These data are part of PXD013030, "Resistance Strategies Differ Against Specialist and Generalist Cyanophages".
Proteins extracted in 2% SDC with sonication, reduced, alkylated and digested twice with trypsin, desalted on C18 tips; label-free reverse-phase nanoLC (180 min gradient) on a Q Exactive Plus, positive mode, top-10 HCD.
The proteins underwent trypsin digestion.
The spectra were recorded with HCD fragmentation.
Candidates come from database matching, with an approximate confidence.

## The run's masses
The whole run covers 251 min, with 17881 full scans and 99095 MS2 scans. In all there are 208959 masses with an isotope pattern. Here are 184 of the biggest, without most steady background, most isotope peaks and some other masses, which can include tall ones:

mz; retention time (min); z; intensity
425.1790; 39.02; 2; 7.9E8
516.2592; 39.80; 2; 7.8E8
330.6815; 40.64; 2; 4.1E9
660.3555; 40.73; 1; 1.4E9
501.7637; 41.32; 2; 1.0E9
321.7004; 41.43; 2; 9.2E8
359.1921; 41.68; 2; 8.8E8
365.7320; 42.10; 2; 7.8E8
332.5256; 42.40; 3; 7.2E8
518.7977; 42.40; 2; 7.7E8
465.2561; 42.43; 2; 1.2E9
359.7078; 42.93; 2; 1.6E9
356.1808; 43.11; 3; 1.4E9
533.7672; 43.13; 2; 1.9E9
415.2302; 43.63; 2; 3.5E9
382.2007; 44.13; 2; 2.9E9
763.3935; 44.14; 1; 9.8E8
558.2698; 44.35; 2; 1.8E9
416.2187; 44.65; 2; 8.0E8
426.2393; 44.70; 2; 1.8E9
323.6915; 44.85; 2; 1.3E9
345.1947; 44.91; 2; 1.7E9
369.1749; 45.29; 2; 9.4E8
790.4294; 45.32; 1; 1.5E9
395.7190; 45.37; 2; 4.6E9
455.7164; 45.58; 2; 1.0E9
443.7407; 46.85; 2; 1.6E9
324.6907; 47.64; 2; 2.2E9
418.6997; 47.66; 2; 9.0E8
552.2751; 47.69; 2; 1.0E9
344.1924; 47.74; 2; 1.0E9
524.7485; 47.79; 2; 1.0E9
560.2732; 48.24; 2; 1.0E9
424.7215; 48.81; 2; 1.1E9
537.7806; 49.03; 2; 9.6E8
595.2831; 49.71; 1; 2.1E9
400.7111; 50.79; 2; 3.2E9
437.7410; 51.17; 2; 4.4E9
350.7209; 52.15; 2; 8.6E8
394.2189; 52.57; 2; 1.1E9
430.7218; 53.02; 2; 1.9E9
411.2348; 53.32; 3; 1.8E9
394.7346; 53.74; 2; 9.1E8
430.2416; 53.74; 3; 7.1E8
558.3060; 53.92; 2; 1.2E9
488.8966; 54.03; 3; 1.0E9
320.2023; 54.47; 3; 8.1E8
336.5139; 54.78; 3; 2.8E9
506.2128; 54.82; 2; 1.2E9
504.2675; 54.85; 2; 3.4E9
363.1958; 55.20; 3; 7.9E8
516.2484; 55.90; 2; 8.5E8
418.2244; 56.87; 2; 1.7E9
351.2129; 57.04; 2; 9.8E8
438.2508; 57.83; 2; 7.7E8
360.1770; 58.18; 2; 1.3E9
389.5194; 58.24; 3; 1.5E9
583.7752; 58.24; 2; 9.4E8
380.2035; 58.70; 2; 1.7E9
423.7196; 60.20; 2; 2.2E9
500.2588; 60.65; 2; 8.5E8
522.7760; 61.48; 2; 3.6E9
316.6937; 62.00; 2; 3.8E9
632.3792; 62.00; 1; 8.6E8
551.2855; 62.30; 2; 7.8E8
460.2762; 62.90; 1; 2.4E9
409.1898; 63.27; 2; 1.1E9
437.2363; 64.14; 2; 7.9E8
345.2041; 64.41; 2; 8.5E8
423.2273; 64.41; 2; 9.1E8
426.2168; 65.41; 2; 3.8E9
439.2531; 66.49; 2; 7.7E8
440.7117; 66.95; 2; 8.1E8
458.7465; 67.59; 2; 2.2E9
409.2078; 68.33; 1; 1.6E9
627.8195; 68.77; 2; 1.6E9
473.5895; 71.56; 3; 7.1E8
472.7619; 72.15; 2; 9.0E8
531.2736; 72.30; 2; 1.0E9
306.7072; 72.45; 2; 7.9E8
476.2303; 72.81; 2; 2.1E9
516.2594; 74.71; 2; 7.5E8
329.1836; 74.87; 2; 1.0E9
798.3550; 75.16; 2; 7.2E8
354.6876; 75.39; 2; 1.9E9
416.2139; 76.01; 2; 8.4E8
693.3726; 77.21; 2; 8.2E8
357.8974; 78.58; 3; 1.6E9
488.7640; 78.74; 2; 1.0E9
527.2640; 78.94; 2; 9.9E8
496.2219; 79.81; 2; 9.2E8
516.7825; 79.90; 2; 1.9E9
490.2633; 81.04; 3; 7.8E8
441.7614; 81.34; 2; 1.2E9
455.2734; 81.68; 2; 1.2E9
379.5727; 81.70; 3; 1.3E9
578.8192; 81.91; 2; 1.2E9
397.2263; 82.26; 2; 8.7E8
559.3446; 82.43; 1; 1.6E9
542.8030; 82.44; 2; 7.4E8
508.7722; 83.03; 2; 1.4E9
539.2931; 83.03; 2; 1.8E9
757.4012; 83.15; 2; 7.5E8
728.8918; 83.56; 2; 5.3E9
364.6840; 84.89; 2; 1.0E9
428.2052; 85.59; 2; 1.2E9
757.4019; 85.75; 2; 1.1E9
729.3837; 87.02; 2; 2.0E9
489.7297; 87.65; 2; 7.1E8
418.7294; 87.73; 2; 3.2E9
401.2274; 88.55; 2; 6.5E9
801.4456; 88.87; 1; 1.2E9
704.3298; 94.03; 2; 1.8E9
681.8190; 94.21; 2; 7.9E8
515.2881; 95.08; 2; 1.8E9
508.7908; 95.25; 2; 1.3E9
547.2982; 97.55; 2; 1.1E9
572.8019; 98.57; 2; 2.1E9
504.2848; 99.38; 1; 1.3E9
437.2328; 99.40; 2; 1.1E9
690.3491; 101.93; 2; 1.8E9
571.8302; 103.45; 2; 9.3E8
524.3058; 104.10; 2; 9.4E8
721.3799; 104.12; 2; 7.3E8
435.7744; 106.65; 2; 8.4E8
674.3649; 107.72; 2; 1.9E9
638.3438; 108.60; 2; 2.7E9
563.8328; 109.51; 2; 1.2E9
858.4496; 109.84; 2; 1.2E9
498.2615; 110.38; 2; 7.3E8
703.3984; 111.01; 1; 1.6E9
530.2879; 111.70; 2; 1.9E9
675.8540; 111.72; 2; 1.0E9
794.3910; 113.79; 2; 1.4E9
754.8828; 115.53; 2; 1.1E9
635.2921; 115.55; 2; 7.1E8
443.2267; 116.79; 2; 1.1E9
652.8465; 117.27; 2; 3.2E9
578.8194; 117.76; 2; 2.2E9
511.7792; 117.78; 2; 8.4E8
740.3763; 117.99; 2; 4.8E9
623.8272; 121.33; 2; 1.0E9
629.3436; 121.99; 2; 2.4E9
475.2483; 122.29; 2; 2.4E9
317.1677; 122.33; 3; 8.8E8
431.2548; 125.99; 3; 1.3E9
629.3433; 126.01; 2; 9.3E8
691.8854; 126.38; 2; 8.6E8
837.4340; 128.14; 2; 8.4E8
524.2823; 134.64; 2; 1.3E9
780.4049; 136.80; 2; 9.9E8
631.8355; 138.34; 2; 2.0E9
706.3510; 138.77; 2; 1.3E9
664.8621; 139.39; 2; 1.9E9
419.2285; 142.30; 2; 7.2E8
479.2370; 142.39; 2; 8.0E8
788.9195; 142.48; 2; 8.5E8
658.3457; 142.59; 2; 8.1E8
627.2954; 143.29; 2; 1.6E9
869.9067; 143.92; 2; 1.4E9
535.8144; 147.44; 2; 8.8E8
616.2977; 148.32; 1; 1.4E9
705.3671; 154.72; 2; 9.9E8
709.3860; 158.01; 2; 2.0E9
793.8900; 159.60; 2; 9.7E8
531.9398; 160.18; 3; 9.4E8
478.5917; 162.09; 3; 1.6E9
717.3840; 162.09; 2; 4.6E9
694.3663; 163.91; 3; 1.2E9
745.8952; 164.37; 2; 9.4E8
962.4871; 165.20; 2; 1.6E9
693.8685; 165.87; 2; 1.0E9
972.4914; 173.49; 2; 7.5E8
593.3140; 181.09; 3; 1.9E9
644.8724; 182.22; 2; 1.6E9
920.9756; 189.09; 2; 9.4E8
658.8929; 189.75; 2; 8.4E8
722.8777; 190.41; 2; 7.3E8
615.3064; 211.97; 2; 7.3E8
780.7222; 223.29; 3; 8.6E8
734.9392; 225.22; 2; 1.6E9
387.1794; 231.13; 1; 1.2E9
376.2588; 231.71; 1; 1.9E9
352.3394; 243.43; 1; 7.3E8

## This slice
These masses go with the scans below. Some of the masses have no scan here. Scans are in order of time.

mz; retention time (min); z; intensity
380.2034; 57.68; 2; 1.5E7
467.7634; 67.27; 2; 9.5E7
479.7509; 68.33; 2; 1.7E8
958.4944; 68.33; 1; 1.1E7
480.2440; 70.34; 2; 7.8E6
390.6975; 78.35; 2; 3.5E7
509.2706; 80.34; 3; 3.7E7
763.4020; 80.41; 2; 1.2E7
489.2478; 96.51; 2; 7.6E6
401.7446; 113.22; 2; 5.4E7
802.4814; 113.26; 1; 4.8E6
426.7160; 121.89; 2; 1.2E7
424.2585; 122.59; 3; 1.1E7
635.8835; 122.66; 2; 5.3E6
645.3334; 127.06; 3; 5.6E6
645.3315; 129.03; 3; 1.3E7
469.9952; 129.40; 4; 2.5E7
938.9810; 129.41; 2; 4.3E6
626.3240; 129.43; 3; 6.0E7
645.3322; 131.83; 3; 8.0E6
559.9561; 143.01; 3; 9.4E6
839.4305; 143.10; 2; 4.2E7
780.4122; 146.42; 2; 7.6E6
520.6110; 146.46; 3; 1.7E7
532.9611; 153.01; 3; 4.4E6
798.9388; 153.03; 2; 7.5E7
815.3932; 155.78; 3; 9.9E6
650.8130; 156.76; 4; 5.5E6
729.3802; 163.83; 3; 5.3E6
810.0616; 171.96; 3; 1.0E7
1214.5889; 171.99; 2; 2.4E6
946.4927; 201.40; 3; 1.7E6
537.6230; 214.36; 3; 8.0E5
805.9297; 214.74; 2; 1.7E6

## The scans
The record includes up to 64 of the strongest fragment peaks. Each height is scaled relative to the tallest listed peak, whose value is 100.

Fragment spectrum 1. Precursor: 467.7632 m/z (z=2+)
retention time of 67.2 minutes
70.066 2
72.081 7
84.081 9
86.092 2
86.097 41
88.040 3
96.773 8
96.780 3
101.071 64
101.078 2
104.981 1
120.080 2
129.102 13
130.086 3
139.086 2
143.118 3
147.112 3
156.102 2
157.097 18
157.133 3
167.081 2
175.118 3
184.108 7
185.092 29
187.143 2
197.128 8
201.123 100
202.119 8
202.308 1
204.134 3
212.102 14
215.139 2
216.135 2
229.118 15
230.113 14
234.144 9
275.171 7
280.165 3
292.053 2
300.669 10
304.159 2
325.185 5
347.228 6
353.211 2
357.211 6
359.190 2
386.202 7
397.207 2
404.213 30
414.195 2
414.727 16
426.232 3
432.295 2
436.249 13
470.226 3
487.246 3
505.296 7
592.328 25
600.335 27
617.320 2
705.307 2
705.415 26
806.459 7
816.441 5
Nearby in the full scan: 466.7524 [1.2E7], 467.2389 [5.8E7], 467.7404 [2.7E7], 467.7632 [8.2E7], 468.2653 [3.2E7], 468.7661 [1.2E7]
Assignments: nothing assigned
Rank 1: not identified

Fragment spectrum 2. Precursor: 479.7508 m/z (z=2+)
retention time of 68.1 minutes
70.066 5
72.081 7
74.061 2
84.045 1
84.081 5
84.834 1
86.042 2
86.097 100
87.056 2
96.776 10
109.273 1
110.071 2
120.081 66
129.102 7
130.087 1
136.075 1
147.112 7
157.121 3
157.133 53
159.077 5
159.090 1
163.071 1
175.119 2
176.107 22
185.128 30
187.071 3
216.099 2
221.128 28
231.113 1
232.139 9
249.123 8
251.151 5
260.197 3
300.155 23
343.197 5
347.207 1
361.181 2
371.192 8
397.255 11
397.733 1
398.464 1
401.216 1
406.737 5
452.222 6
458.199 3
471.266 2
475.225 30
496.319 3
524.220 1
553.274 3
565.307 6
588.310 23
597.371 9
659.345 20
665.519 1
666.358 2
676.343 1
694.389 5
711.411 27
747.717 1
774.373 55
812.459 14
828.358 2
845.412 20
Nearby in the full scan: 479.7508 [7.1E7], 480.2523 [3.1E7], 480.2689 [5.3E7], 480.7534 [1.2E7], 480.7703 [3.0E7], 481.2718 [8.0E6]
Assignments:
* 175.119 = y1
* 232.139 = y2
* 361.181 = y3
* 475.225 = y4
* 588.310 = y5
* 659.345 = y6
* 774.373 = y7
* 845.412 = y8
* 185.128 = b2
* 300.155 = b3
* 371.192 = b4
* 458.199 = y4-NH3
* 157.133 = a2
* 343.197 = a4
* 159.077 = int AD-CO
* 187.071 = int AD
* 84.045 = imm(E-H2O)
* 86.097 = imm(L/I)
* 87.056 = imm(N)
Rank 1: LADAINEGR, firm
Likely interfering peptide: FTNTVHIK (2+), giving y1 147.112, b2 249.123, y2 260.197, y3 397.255, y4 496.319, y5 597.371, y6 711.411, y7 812.459

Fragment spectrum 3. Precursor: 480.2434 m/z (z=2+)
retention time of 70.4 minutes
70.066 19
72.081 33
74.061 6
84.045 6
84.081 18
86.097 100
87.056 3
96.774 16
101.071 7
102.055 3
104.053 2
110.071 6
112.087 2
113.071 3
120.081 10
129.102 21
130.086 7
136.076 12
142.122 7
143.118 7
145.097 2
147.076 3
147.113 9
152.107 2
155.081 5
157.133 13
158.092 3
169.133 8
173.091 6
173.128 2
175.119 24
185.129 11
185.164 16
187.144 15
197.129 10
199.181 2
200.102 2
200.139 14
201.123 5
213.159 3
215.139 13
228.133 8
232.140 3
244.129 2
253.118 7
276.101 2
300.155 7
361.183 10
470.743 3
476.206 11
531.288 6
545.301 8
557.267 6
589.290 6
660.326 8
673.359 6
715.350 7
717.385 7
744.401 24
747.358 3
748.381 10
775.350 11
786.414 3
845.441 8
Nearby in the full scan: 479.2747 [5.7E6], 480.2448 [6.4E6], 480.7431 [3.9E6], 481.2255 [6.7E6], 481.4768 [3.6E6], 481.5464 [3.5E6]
Compared with scan 2, this peptide measures about 0.99 Da heavier. Recurring here: that scan's b2, b3, y1, y2 and y3. Moved by the same mass: that scan's y4 to 476.206, y5 to 589.290, y6 to 660.326, y7 to 775.350.
Assignments:
* 175.119 = y1
* 232.140 = y2
* 361.183 = y3
* 476.206 = y4
* 589.290 = y5
* 660.326 = y6
* 775.350 = y7
* 185.129 = b2
* 300.155 = b3
* 158.092 = y1-NH3
* 157.133 = a2
* 84.045 = imm(E-H2O)
* 86.097 = imm(L/I)
* 102.055 = imm(E)
* 112.087 = imm(R-NH3)
Rank 1: LADAIN[Deamidated]EGR, firm

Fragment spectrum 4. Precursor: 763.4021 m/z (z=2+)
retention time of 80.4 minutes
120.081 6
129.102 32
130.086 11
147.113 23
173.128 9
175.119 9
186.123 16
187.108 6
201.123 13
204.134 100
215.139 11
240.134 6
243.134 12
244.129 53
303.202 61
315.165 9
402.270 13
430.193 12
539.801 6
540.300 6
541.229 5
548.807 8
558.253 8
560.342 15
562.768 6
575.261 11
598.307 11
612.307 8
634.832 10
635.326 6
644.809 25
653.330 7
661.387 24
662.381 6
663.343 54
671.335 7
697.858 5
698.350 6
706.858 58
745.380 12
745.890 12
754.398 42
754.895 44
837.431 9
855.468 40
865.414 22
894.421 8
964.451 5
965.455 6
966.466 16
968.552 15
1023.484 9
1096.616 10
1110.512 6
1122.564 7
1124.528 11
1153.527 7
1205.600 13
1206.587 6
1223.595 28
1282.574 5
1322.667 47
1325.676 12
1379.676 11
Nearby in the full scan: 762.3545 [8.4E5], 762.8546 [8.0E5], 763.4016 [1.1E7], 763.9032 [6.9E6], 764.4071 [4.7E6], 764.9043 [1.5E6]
Assignments:
* 147.113 = y1
* 204.134 = y2
* 303.202 = y3
* 402.270 = y4
* 560.342 = y6
* 661.387 = y7
* 855.468 = y8
* 968.552 = y9
* 1096.616 = y10
* 548.807 = y10++
* 634.832 = y12++
* 1325.676 = y13
* 663.343 = y13++
* 706.858 = y14++
* 201.123 = b2
* 315.165 = b4
* 430.193 = b5
* 558.253 = b6
* 671.335 = b7
* 865.414 = b8
* 966.466 = b9
* 1023.484 = b10
* 1124.528 = b11
* 562.768 = b11++
* 1223.595 = b12
* 612.307 = b12++
* 1322.667 = b13
* 129.102 = y1-H2O
* 130.086 = y1-NH3
* 186.123 = y2-H2O
* 187.108 = y2-NH3
* 539.801 = y10-H2O++
* 540.300 = y10-NH3++
* 697.858 = y14-H2O++
* 698.350 = y14-NH3++
* 240.134 = b3-H2O
* 541.229 = b6-NH3
* 653.330 = b7-H2O
* 173.128 = a2
* 754.398 = precursor-H2O++
* 754.895 = precursor-H2O++ M+1
Rank 1: LSGGDQLH[Carbamidomethyl]TGTVVGK, good

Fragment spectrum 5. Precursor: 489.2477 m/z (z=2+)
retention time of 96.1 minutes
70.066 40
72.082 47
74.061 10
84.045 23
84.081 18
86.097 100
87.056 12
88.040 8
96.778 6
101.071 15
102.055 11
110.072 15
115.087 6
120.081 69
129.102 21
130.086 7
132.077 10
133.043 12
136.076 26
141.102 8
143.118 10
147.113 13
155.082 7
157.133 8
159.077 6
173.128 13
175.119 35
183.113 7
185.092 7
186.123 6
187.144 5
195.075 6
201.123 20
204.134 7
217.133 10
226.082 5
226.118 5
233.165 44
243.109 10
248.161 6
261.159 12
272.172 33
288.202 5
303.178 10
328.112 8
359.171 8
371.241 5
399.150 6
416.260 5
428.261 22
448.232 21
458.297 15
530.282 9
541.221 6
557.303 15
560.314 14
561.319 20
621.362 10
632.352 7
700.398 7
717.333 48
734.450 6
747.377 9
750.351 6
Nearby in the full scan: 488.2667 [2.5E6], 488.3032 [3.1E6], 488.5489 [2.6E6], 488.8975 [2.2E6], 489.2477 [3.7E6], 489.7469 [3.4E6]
Assignments:
* 175.119 = y1
* 371.241 = y3
* 428.261 = y4
* 557.303 = y5
* 717.333 = y6
* 359.171 = y6++
* 261.159 = b2
* 233.165 = a2
* 155.082 = int GP
* 70.066 = imm(P)
* 72.082 = imm(V)
* 84.045 = imm(E-H2O)
* 86.097 = imm(L/I)
* 102.055 = imm(E)
* 120.081 = imm(F)
* 133.043 = imm(C(cam))
Rank 1: FLC[Carbamidomethyl]EGPVR, firm

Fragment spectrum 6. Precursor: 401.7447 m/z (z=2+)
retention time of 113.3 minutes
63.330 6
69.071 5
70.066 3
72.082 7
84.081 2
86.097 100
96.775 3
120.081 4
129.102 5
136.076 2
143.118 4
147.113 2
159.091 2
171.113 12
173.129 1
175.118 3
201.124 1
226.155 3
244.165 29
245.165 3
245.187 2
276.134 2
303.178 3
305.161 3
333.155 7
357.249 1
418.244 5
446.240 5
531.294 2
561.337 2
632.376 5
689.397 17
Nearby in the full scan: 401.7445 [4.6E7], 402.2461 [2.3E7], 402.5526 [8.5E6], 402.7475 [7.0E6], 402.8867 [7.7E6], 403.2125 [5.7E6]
Assignments:
* 147.113 = y1
* 244.165 = y2
* 357.249 = y3
* 561.337 = y5
* 632.376 = y6
* 689.397 = y7
* 171.113 = b2
* 446.240 = b5
* 129.102 = y1-H2O
* 226.155 = y2-H2O
* 143.118 = a2
* 418.244 = a5
* 276.134 = int AGF
* 333.155 = int GAGF
* 70.066 = imm(P)
* 84.081 = imm(K-NH3)
* 86.097 = imm(L/I)
* 120.081 = imm(F)
Rank 1: IGAGFIPK, firm

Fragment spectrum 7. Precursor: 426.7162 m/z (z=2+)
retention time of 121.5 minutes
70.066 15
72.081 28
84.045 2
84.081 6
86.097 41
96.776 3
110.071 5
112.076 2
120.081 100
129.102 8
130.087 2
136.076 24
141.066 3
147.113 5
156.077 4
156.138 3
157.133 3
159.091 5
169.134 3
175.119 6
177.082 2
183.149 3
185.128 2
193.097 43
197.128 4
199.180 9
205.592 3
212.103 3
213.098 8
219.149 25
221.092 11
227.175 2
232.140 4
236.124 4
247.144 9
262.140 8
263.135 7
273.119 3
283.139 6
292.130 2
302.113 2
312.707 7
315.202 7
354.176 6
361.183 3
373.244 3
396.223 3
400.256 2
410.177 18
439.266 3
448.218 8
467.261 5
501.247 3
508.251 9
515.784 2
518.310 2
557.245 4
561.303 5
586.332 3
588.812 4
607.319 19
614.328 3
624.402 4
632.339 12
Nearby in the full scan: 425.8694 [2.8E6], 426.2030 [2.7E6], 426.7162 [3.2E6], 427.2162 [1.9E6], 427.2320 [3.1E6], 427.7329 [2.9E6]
Assignments:
* 147.113 = y1
* 262.140 = y2
* 448.218 = y3
* 561.303 = y4
* 632.339 = y5
* 221.092 = b2
* 292.130 = b3
* 129.102 = y1-H2O
* 130.087 = y1-NH3
* 614.328 = y5-H2O
* 193.097 = a2
* 84.081 = imm(K-NH3)
* 86.097 = imm(L/I)
* 136.076 = imm(Y)
* 159.091 = imm(W)
Rank 1: GYALWDK, fair

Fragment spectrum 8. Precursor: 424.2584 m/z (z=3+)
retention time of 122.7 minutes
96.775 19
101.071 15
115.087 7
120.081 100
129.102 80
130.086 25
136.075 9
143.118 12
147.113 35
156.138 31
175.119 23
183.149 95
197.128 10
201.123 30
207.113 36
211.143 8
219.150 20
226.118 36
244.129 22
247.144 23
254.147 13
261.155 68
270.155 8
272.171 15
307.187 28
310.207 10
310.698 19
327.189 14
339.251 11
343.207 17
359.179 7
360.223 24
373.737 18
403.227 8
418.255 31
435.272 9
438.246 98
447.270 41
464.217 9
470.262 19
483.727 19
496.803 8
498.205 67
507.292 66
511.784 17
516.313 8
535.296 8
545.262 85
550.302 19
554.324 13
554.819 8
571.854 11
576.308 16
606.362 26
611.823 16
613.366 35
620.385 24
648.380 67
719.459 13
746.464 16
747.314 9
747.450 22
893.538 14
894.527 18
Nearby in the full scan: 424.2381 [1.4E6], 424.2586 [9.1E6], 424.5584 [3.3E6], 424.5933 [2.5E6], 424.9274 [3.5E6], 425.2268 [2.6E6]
Assignments:
* 147.113 = y1
* 261.155 = y2
* 360.223 = y3
* 507.292 = y4
* 254.147 = y4++
* 606.362 = y5
* 571.854 = y10++
* 129.102 = y1-H2O
* 130.086 = y1-NH3
* 244.129 = y2-NH3
* 438.246 = b4-NH3
* 535.296 = b5-NH3
* 648.380 = b6-NH3
* 746.464 = b7-H2O
* 747.450 = b7-NH3
* 373.737 = b7-H2O++
* 893.538 = b8-H2O
* 894.527 = b8-NH3
* 447.270 = b8-H2O++
* 496.803 = b9-H2O++
* 554.324 = b10-NH3++
* 101.071 = a1
* 418.255 = precursor-H2O+++
* 183.149 = int PI-CO
* 211.143 = int PI
* 219.150 = int VF-CO
* 247.144 = int VF
* 120.081 = imm(F)
Rank 1: QGLRPIVFVNK, firm

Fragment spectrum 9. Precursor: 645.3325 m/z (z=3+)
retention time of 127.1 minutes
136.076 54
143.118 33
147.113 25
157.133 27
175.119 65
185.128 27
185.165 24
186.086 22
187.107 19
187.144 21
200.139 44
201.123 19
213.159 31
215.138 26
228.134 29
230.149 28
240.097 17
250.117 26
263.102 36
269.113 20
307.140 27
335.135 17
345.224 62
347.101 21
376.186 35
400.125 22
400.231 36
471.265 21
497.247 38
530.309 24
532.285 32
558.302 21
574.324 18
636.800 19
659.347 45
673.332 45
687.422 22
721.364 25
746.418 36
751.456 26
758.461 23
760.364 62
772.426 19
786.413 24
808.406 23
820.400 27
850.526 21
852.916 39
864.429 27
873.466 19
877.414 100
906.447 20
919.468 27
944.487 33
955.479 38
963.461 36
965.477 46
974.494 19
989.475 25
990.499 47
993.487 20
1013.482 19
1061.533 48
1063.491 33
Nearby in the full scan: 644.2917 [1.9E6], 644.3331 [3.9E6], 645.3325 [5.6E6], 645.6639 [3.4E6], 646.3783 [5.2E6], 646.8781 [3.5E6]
Assignments:
* 147.113 = y1
* 820.400 = y7
* 877.414 = y8
* 990.499 = y9
* 1061.533 = y10
* 852.916 = y16++
* 230.149 = b2
* 760.364 = b7
* 944.487 = b9
* 347.101 = int C[Carbamidomethyl]DA
* 136.076 = imm(Y)
Rank 1: TKC[Carbamidomethyl]DALAIAIGTSH[Carbamidomethyl]GAYK, speculative; alternatively TKC[Carbamidomethyl]DALAIAIGTSHGAYK[Carbamidomethyl], speculative
The fragments leave the site open.

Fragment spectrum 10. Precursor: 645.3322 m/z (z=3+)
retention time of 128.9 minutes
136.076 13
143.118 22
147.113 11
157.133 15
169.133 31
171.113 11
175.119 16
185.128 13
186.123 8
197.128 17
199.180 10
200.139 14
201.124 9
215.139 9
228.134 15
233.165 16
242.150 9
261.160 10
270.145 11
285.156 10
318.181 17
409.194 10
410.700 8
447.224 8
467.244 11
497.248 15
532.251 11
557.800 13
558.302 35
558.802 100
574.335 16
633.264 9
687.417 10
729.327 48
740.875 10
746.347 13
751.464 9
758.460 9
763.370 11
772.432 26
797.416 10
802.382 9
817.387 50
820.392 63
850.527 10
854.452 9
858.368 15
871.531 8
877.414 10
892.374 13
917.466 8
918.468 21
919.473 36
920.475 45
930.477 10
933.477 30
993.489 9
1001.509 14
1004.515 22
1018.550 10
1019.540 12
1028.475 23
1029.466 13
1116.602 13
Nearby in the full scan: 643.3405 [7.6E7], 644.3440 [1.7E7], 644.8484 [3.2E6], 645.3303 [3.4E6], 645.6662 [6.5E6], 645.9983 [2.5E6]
Assignments:
* 147.113 = y1
* 763.370 = y7
* 820.392 = y8
* 410.700 = y8++
* 933.477 = y9
* 467.244 = y9++
* 1004.515 = y10
* 633.264 = b5
* 746.347 = b6
* 817.387 = b7
* 409.194 = b7++
* 930.477 = b8
* 1001.509 = b9
* 557.800 = b10++
* 802.382 = y8-H2O
* 270.145 = b2-NH3
* 729.327 = b6-NH3
* 242.150 = int AIG
* 136.076 = imm(Y)
Rank 1: TK[Carbamidomethyl]C[Carbamidomethyl]DALAIAIGTSHGAYK, speculative; alternatively [Carbamidomethyl]-TKC[Carbamidomethyl]DALAIAIGTSHGAYK, speculative
The fragments leave the site open.

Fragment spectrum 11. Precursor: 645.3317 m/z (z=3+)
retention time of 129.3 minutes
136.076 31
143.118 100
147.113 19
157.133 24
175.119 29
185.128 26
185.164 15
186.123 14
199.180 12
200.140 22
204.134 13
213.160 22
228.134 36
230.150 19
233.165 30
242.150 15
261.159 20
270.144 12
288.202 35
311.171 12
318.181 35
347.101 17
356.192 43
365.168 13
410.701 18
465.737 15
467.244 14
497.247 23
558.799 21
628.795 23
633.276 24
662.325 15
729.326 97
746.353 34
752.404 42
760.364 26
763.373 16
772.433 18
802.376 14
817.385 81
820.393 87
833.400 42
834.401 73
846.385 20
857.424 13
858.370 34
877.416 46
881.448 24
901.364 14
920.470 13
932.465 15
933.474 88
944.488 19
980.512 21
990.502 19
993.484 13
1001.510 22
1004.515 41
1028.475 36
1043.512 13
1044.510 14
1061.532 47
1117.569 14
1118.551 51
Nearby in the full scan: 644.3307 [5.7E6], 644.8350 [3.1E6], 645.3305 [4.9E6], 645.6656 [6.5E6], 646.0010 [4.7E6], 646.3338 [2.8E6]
Assignments:
* 147.113 = y1
* 662.325 = y6
* 763.373 = y7
* 820.393 = y8
* 410.701 = y8++
* 933.474 = y9
* 467.244 = y9++
* 1004.515 = y10
* 230.150 = b2
* 746.353 = b6
* 817.385 = b7
* 465.737 = b8++
* 1001.510 = b9
* 802.376 = y8-H2O
* 729.326 = b6-NH3
* 365.168 = b6-NH3++
* 242.150 = int AIG
* 136.076 = imm(Y)
Rank 1: TKC[Carbamidomethyl]D[Carbamidomethyl]ALAIAIGTSHGAYK, tentative; alternatively TK[Carbamidomethyl]C[Carbamidomethyl]DALAIAIGTSHGAYK, speculative; alternatively [Carbamidomethyl]-TKC[Carbamidomethyl]DALAIAIGTSHGAYK, speculative
The fragments leave the site open.

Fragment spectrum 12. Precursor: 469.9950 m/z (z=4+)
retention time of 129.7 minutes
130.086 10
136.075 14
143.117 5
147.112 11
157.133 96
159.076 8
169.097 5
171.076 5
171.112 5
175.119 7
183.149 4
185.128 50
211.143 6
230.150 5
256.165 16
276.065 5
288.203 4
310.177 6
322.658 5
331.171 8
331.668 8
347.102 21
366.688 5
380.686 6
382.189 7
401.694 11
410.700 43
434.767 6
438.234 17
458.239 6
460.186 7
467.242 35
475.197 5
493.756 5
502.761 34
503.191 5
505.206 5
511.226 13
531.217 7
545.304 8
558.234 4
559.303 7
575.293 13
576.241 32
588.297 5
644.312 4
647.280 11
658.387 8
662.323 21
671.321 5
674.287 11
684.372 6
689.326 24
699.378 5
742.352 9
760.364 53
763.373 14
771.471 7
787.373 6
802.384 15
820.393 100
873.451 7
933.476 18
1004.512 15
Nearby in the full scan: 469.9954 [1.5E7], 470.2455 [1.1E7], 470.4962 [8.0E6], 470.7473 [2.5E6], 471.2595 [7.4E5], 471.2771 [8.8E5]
Assignments:
* 147.112 = y1
* 310.177 = y2
* 438.234 = y4
* 575.293 = y5
* 662.323 = y6
* 331.668 = y6++
* 763.373 = y7
* 382.189 = y7++
* 820.393 = y8
* 410.700 = y8++
* 933.476 = y9
* 467.242 = y9++
* 1004.512 = y10
* 502.761 = y10++
* 559.303 = y11++
* 230.150 = b2
* 505.206 = b4
* 576.241 = b5
* 689.326 = b6
* 760.364 = b7
* 380.686 = b7++
* 873.451 = b8
* 130.086 = y1-NH3
* 644.312 = y6-H2O
* 322.658 = y6-H2O++
* 802.384 = y8-H2O
* 401.694 = y8-H2O++
* 458.239 = y9-H2O++
* 493.756 = y10-H2O++
* 558.234 = b5-H2O
* 671.321 = b6-H2O
* 742.352 = b7-H2O
* 143.117 = int IG-CO
* 157.133 = int AL-CO
* 159.076 = int GT
* 171.112 = int IG
* 185.128 = int AL
* 256.165 = int ALA
* 276.065 = int C[Carbamidomethyl]D
* 347.102 = int C[Carbamidomethyl]DA
* 460.186 = int C[Carbamidomethyl]DAL
* 475.197 = int KC[Carbamidomethyl]DA
* 136.075 = imm(Y)
Rank 1: TKC[Carbamidomethyl]DALAIAIGTSHGAYK, firm

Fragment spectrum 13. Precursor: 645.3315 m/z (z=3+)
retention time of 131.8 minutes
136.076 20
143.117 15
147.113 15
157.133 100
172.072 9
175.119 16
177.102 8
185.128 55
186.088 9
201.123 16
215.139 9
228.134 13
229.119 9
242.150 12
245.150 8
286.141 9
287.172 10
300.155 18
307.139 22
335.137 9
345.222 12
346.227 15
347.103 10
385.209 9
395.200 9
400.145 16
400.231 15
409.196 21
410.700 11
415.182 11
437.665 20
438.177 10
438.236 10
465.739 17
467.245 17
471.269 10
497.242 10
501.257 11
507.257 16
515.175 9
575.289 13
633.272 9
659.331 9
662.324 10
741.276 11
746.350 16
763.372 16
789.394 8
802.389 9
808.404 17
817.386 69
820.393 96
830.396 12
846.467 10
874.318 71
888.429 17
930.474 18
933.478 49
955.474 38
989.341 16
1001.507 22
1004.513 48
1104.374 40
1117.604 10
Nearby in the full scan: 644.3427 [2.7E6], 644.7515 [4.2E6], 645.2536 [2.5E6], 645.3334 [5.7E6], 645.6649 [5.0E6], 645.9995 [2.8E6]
Compared with scan 12, this peptide measures about 57.02 Da heavier. Shared peaks include scan 12's y5, y6, y7, y8, y8++, y9, y9++ and y10. Moved by the same mass, divided by the ion's charge: scan 12's b2 to 287.172, b5 to 633.272, b6 to 746.350, b7 to 817.386, b7++ to 409.196.
Assignments:
* 147.113 = y1
* 438.236 = y4
* 575.289 = y5
* 662.324 = y6
* 763.372 = y7
* 820.393 = y8
* 410.700 = y8++
* 933.478 = y9
* 467.245 = y9++
* 1004.513 = y10
* 1117.604 = y11
* 287.172 = b2
* 633.272 = b5
* 746.350 = b6
* 817.386 = b7
* 409.196 = b7++
* 930.474 = b8
* 465.739 = b8++
* 1001.507 = b9
* 501.257 = b9++
* 802.389 = y8-H2O
* 789.394 = a7
* 157.133 = int AL-CO
* 185.128 = int AL
* 242.150 = int AIG
* 300.155 = int DAL
* 347.103 = int C[Carbamidomethyl]DA
* 136.076 = imm(Y)
Rank 1: TK[Carbamidomethyl]C[Carbamidomethyl]DALAIAIGTSHGAYK, tentative; alternatively [Carbamidomethyl]-TKC[Carbamidomethyl]DALAIAIGTSHGAYK, speculative
The fragments leave the site open.

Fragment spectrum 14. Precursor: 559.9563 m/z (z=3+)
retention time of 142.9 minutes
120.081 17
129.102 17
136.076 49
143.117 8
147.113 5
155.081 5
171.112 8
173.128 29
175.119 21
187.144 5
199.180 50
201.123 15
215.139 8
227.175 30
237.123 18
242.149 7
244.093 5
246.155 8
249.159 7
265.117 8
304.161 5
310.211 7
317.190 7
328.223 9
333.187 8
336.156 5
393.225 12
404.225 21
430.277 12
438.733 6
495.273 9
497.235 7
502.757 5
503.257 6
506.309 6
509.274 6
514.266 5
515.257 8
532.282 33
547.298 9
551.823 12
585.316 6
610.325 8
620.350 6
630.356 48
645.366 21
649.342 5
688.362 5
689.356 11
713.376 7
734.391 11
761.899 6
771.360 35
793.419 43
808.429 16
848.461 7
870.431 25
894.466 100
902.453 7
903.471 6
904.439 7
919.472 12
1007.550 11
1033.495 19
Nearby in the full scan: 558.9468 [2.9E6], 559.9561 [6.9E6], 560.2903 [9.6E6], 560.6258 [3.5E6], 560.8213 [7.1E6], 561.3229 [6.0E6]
Assignments:
* 175.119 = y1
* 333.187 = y3
* 404.225 = y4
* 532.282 = y5
* 645.366 = y6
* 808.429 = y7
* 771.360 = b7
* 870.431 = b8
* 1033.495 = b9
* 515.257 = y5-NH3
* 502.757 = y9-H2O++
* 503.257 = y9-NH3++
* 136.076 = imm(Y)
Rank 1: SRPSLDDVYLQATGR, firm

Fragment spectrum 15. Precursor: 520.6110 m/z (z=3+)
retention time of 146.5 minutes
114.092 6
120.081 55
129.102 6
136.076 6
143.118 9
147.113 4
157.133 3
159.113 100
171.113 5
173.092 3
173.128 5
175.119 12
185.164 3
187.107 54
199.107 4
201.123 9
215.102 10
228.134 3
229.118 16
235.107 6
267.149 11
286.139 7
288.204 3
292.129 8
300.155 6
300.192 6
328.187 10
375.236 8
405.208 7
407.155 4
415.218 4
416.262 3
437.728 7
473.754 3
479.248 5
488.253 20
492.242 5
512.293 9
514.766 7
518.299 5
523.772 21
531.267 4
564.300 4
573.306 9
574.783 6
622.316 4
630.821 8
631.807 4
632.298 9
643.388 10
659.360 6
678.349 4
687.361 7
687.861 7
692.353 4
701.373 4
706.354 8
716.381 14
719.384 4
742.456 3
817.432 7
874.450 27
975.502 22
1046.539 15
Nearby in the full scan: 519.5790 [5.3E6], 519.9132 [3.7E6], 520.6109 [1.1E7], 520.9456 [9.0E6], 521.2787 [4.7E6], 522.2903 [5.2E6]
Assignments:
* 175.119 = y1
* 288.204 = y2
* 375.236 = y3
* 512.293 = y4
* 659.360 = y5
* 716.381 = y6
* 817.432 = y7
* 874.450 = y8
* 437.728 = y8++
* 975.502 = y9
* 488.253 = y9++
* 1046.539 = y10
* 523.772 = y10++
* 573.306 = y11++
* 630.821 = y12++
* 687.361 = y13++
* 187.107 = b2
* 300.192 = b3
* 415.218 = b4
* 479.248 = y9-H2O++
* 514.766 = y10-H2O++
* 564.300 = y11-H2O++
* 678.349 = y13-H2O++
* 159.113 = a2
* 143.118 = int VA-CO
* 171.113 = int VA
* 173.092 = int AT
* 173.128 = int SI-CO
* 201.123 = int SI
* 215.102 = int DV
* 229.118 = int LD
* 286.139 = int DVA
* 328.187 = int VLD
* 120.081 = imm(F)
* 687.861 = y13++ M+1
Rank 1: SVLDVATGTGFHSIR, firm

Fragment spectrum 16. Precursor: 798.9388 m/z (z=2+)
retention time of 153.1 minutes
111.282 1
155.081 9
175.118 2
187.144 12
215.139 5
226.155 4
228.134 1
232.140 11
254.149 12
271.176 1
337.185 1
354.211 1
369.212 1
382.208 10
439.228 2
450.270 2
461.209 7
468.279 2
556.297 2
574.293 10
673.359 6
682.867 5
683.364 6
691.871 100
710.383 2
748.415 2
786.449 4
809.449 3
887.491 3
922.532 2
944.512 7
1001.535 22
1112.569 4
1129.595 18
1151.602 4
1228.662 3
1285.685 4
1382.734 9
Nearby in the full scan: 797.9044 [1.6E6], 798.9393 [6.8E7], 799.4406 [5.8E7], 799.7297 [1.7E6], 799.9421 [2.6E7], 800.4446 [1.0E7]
Assignments:
* 175.118 = y1
* 232.140 = y2
* 461.209 = y5
* 574.293 = y6
* 673.359 = y7
* 786.449 = y8
* 887.491 = y9
* 944.512 = y10
* 1001.535 = y11
* 1129.595 = y12
* 1228.662 = y13
* 1285.685 = y14
* 1382.734 = y15
* 691.871 = y15++
* 748.415 = y16++
* 215.139 = b2
* 369.212 = b4
* 468.279 = b5
* 710.383 = b8
* 1112.569 = y12-NH3
* 556.297 = y12-H2O++
* 682.867 = y15-H2O++
* 683.364 = y15-NH3++
* 450.270 = b5-H2O
* 187.144 = a2
* 155.081 = int PG
* 228.134 = int VQ
* 254.149 = int PGV
* 382.208 = int PGVQ
* 439.228 = int PGVQG
Rank 1: TLPGVQGGTLVLGGDGR, firm

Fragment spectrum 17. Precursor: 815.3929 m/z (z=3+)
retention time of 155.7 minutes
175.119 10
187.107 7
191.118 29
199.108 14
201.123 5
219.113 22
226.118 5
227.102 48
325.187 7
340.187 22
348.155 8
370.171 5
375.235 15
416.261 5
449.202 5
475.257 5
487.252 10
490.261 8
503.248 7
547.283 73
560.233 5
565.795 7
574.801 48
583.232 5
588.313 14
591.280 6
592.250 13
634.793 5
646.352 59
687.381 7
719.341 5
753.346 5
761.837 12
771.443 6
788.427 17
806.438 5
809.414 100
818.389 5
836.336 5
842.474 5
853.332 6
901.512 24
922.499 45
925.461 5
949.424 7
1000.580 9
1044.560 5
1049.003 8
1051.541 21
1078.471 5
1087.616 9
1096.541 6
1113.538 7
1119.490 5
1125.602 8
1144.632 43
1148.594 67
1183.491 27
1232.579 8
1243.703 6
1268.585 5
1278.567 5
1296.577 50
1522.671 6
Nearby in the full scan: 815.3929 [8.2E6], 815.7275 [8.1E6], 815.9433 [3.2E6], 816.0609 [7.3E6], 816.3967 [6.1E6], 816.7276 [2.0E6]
Assignments:
* 175.119 = y1
* 375.235 = y3
* 490.261 = y4
* 547.283 = y5
* 646.352 = y6
* 809.414 = y7
* 922.499 = y8
* 1051.541 = y9
* 1148.594 = y10
* 574.801 = y10++
* 1049.003 = y18++
* 1113.538 = y19++
* 219.113 = b2
* 348.155 = b3
* 449.202 = b4
* 853.332 = b7
* 1183.491 = b10
* 592.250 = b10++
* 1296.577 = b11
* 1522.671 = b13
* 761.837 = b13++
* 818.389 = b14++
* 565.795 = y10-H2O++
* 925.461 = y16-NH3++
* 560.233 = b5-H2O
* 1119.490 = b10-CH4SO
* 1232.579 = b11-CH4SO
* 1278.567 = b11-H2O
* 191.118 = a2
* 1268.585 = a11
* 199.108 = int PE-CO
* 201.123 = int TV
* 227.102 = int PE
* 340.187 = int LPE
* 503.248 = int PEIY
Rank 1: AFETEQM[Oxidation]KSDLPEIYVGDTVR, firm

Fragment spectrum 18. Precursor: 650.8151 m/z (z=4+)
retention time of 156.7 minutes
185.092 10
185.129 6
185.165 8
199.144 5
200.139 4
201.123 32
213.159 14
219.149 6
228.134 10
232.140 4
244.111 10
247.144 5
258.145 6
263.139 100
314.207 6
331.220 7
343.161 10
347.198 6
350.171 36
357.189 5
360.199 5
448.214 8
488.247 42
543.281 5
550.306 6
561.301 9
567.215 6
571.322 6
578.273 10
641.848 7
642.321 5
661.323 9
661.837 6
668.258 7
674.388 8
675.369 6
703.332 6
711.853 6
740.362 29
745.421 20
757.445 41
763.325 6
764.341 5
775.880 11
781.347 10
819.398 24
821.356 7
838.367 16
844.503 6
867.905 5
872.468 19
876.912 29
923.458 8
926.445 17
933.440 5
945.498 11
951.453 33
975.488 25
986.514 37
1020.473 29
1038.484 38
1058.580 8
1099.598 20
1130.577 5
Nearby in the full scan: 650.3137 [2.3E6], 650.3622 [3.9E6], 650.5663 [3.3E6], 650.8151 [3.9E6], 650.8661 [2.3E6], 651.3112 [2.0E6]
Assignments:
* 331.220 = y2
* 661.323 = y12++
* 711.853 = y13++
* 740.362 = y14++
* 775.880 = y15++
* 819.398 = y16++
* 876.912 = y17++
* 926.445 = y18++
* 258.145 = b3
* 703.332 = y13-NH3++
* 867.905 = y17-H2O++
Rank 1: GLSDQFVVDSAGTGGWHVGNPADRR at M+2, tentative; alternatively GLSDQ[Deamidated]FVVDSAGTGGWHVGNPADRR at M+1, speculative
Deamidation and a 13C precursor both add about 1 Da.

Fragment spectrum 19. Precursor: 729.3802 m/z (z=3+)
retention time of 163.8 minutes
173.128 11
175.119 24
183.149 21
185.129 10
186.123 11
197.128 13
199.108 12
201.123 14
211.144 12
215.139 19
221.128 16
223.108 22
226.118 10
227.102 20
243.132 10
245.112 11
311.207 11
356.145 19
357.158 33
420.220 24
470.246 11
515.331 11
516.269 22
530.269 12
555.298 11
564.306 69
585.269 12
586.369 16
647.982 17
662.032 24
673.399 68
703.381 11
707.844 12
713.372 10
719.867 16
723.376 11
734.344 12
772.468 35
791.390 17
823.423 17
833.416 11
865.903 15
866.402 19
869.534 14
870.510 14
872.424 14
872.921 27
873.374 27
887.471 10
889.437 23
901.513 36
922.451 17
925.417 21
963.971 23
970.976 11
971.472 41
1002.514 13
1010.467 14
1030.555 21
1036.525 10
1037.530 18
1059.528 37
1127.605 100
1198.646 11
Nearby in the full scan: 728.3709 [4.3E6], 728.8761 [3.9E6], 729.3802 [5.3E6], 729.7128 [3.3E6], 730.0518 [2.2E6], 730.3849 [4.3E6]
Assignments:
* 175.119 = y1
* 515.331 = y4
* 586.369 = y5
* 673.399 = y6
* 772.468 = y7
* 901.513 = y8
* 1030.555 = y9
* 1127.605 = y10
* 564.306 = y10++
* 1198.646 = y11
* 357.158 = b3
* 470.246 = b4
* 585.269 = b5
* 713.372 = b6
* 1059.528 = b9
* 530.269 = b9++
* 707.844 = b12++
* 555.298 = y10-H2O++
* 823.423 = b7-H2O
* 971.472 = b8-NH3
* 723.376 = precursor-H2O+++
* 197.128 = int PV
* 199.108 = int PE-CO
* 227.102 = int PE
* 356.145 = int PEE
Rank 1: C[Carbamidomethyl]PVLDKQFAPEEVSAQVLR, firm

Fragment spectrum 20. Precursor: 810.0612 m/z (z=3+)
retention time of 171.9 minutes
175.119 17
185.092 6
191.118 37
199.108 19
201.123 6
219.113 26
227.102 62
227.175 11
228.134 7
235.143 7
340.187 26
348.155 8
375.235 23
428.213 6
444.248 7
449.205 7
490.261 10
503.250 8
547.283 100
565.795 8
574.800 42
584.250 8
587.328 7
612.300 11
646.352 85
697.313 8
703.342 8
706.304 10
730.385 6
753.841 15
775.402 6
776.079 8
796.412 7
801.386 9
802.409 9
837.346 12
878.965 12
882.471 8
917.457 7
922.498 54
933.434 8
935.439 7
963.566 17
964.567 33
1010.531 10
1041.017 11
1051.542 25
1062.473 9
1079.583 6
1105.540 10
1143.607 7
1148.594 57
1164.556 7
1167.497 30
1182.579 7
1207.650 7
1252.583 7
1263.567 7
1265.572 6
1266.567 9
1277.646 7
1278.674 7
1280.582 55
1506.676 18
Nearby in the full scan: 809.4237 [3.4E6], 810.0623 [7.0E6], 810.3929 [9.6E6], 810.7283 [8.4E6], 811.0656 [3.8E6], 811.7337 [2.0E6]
Relative to scan 17, the neutral mass is about 16.00 Da lighter. Recurring here: scan 17's y3, y4, y5, y6, y8, y9, y10 and y10++. Shifted by that mass, divided by the ion's charge: scan 17's b7 to 837.346, b10 to 1167.497, b10++ to 584.250, b11 to 1280.582, b13 to 1506.676.
Assignments:
* 175.119 = y1
* 375.235 = y3
* 490.261 = y4
* 547.283 = y5
* 646.352 = y6
* 922.498 = y8
* 1051.542 = y9
* 1148.594 = y10
* 574.800 = y10++
* 796.412 = y14++
* 1041.017 = y18++
* 1105.540 = y19++
* 219.113 = b2
* 348.155 = b3
* 449.205 = b4
* 706.304 = b6
* 837.346 = b7
* 1167.497 = b10
* 584.250 = b10++
* 1280.582 = b11
* 1506.676 = b13
* 753.841 = b13++
* 565.795 = y10-H2O++
* 917.457 = y16-NH3++
* 1263.567 = b11-NH3
* 801.386 = b14-H2O++
* 191.118 = a2
* 1252.583 = a11
* 199.108 = int PE-CO
* 201.123 = int TV
* 227.102 = int PE
* 340.187 = int LPE
* 444.248 = int KSDL
* 503.250 = int PEIY
Rank 1: AFETEQMKSDLPEIYVGDTVR, firm

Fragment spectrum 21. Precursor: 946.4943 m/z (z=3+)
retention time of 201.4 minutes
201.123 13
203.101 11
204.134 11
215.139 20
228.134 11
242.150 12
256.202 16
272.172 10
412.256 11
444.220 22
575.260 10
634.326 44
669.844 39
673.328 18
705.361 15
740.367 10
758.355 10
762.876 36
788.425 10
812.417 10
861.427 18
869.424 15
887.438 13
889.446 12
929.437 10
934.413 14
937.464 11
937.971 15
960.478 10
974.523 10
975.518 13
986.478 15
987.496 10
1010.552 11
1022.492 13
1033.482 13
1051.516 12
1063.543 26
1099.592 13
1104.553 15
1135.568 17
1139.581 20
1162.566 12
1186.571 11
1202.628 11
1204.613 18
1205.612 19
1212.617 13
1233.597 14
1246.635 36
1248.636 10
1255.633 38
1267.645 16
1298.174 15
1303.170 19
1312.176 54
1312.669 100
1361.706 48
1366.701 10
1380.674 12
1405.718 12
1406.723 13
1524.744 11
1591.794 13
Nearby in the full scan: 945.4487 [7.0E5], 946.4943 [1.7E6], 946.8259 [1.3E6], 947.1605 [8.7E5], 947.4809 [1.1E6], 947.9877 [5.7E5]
Assignments: nothing assigned
Rank 1: no reliable match

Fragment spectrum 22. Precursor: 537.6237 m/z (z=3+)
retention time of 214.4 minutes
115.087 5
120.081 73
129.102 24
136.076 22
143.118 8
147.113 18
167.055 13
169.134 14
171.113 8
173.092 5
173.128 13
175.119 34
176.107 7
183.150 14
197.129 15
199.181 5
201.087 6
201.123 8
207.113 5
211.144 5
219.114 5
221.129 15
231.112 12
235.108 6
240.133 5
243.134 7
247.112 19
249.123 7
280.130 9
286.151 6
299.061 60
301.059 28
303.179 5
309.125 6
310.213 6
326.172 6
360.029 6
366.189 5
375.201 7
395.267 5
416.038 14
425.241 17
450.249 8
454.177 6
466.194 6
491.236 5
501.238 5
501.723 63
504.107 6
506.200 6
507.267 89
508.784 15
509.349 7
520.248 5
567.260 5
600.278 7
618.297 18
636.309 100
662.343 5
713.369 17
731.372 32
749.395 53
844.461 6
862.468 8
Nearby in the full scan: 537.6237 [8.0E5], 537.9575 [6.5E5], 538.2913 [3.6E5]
Assignments:
* 175.119 = y1
* 303.179 = y2
* 450.249 = y3
* 507.267 = y4
* 636.309 = y5
* 375.201 = y6++
* 249.123 = b2
* 662.343 = b7
* 862.468 = b9
* 286.151 = y2-NH3
* 618.297 = y5-H2O
* 231.112 = b2-H2O
* 731.372 = b8-H2O
* 844.461 = b9-H2O
* 221.129 = a2
* 143.118 = int GL-CO
* 171.113 = int GL
* 173.092 = int TA
* 173.128 = int LS-CO
* 201.123 = int LS
* 243.134 = int LE
* 120.081 = imm(F)
Rank 1: FTAATGLSLLEGFQR, firm

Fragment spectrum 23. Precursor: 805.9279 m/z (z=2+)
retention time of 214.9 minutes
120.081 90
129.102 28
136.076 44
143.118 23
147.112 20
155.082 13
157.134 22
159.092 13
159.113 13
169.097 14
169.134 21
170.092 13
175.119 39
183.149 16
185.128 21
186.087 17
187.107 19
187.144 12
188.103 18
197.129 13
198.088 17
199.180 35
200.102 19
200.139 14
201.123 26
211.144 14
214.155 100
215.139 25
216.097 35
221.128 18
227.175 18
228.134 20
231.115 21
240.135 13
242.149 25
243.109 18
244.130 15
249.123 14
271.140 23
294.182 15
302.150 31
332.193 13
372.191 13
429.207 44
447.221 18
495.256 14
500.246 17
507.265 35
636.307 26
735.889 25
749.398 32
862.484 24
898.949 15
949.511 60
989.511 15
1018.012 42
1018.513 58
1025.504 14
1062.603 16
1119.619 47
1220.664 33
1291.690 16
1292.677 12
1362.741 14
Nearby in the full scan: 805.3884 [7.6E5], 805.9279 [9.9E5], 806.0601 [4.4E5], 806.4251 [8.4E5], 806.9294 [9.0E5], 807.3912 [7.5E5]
The same neutral mass as scan 22, at another charge. Shared peaks include scan 22's b2, y1, y4 and y5.
Assignments:
* 175.119 = y1
* 507.265 = y4
* 636.307 = y5
* 749.398 = y6
* 862.484 = y7
* 949.511 = y8
* 1062.603 = y9
* 1119.619 = y10
* 1220.664 = y11
* 1291.690 = y12
* 1362.741 = y13
* 249.123 = b2
* 231.115 = b2-H2O
* 302.150 = b3-H2O
* 221.128 = a2
* 244.130 = int TAA
* 447.221 = int LEGF
* 120.081 = imm(F)
Rank 1: FTAATGLSLLEGFQR, firm

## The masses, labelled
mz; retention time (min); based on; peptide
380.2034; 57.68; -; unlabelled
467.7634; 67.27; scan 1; unlabelled
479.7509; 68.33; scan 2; LADAINEGR
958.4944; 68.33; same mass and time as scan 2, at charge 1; LADAINEGR
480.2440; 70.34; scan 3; LADAIN[Deamidated]EGR
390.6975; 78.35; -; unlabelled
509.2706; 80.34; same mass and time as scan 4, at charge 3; LSGGDQLH[Carbamidomethyl]TGTVVGK
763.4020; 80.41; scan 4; LSGGDQLH[Carbamidomethyl]TGTVVGK
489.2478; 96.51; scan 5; FLC[Carbamidomethyl]EGPVR
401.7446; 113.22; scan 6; IGAGFIPK
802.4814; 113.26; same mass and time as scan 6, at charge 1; IGAGFIPK
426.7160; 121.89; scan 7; GYALWDK (uncertain)
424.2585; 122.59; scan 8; QGLRPIVFVNK
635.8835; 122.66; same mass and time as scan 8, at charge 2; QGLRPIVFVNK
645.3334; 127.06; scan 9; TKC[Carbamidomethyl]DALAIAIGTSH[Carbamidomethyl]GAYK (only a guess)
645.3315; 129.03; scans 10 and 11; TKC[Carbamidomethyl]D[Carbamidomethyl]ALAIAIGTSHGAYK (only a guess)
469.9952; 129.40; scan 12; TKC[Carbamidomethyl]DALAIAIGTSHGAYK
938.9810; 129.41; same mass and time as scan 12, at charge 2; TKC[Carbamidomethyl]DALAIAIGTSHGAYK
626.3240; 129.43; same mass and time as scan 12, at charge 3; TKC[Carbamidomethyl]DALAIAIGTSHGAYK
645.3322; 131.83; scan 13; TK[Carbamidomethyl]C[Carbamidomethyl]DALAIAIGTSHGAYK (uncertain)
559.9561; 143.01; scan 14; SRPSLDDVYLQATGR
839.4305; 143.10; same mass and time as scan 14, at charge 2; SRPSLDDVYLQATGR
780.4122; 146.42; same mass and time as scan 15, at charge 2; SVLDVATGTGFHSIR
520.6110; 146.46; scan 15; SVLDVATGTGFHSIR
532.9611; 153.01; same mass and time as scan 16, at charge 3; TLPGVQGGTLVLGGDGR
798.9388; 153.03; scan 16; TLPGVQGGTLVLGGDGR
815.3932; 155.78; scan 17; AFETEQM[Oxidation]KSDLPEIYVGDTVR
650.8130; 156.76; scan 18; GLSDQFVVDSAGTGGWHVGNPADRR at M+2 (uncertain)
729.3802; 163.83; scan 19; C[Carbamidomethyl]PVLDKQFAPEEVSAQVLR
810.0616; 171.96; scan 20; AFETEQMKSDLPEIYVGDTVR
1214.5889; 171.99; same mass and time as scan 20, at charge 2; AFETEQMKSDLPEIYVGDTVR
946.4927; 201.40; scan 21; unlabelled
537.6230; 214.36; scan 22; FTAATGLSLLEGFQR
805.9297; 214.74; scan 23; FTAATGLSLLEGFQR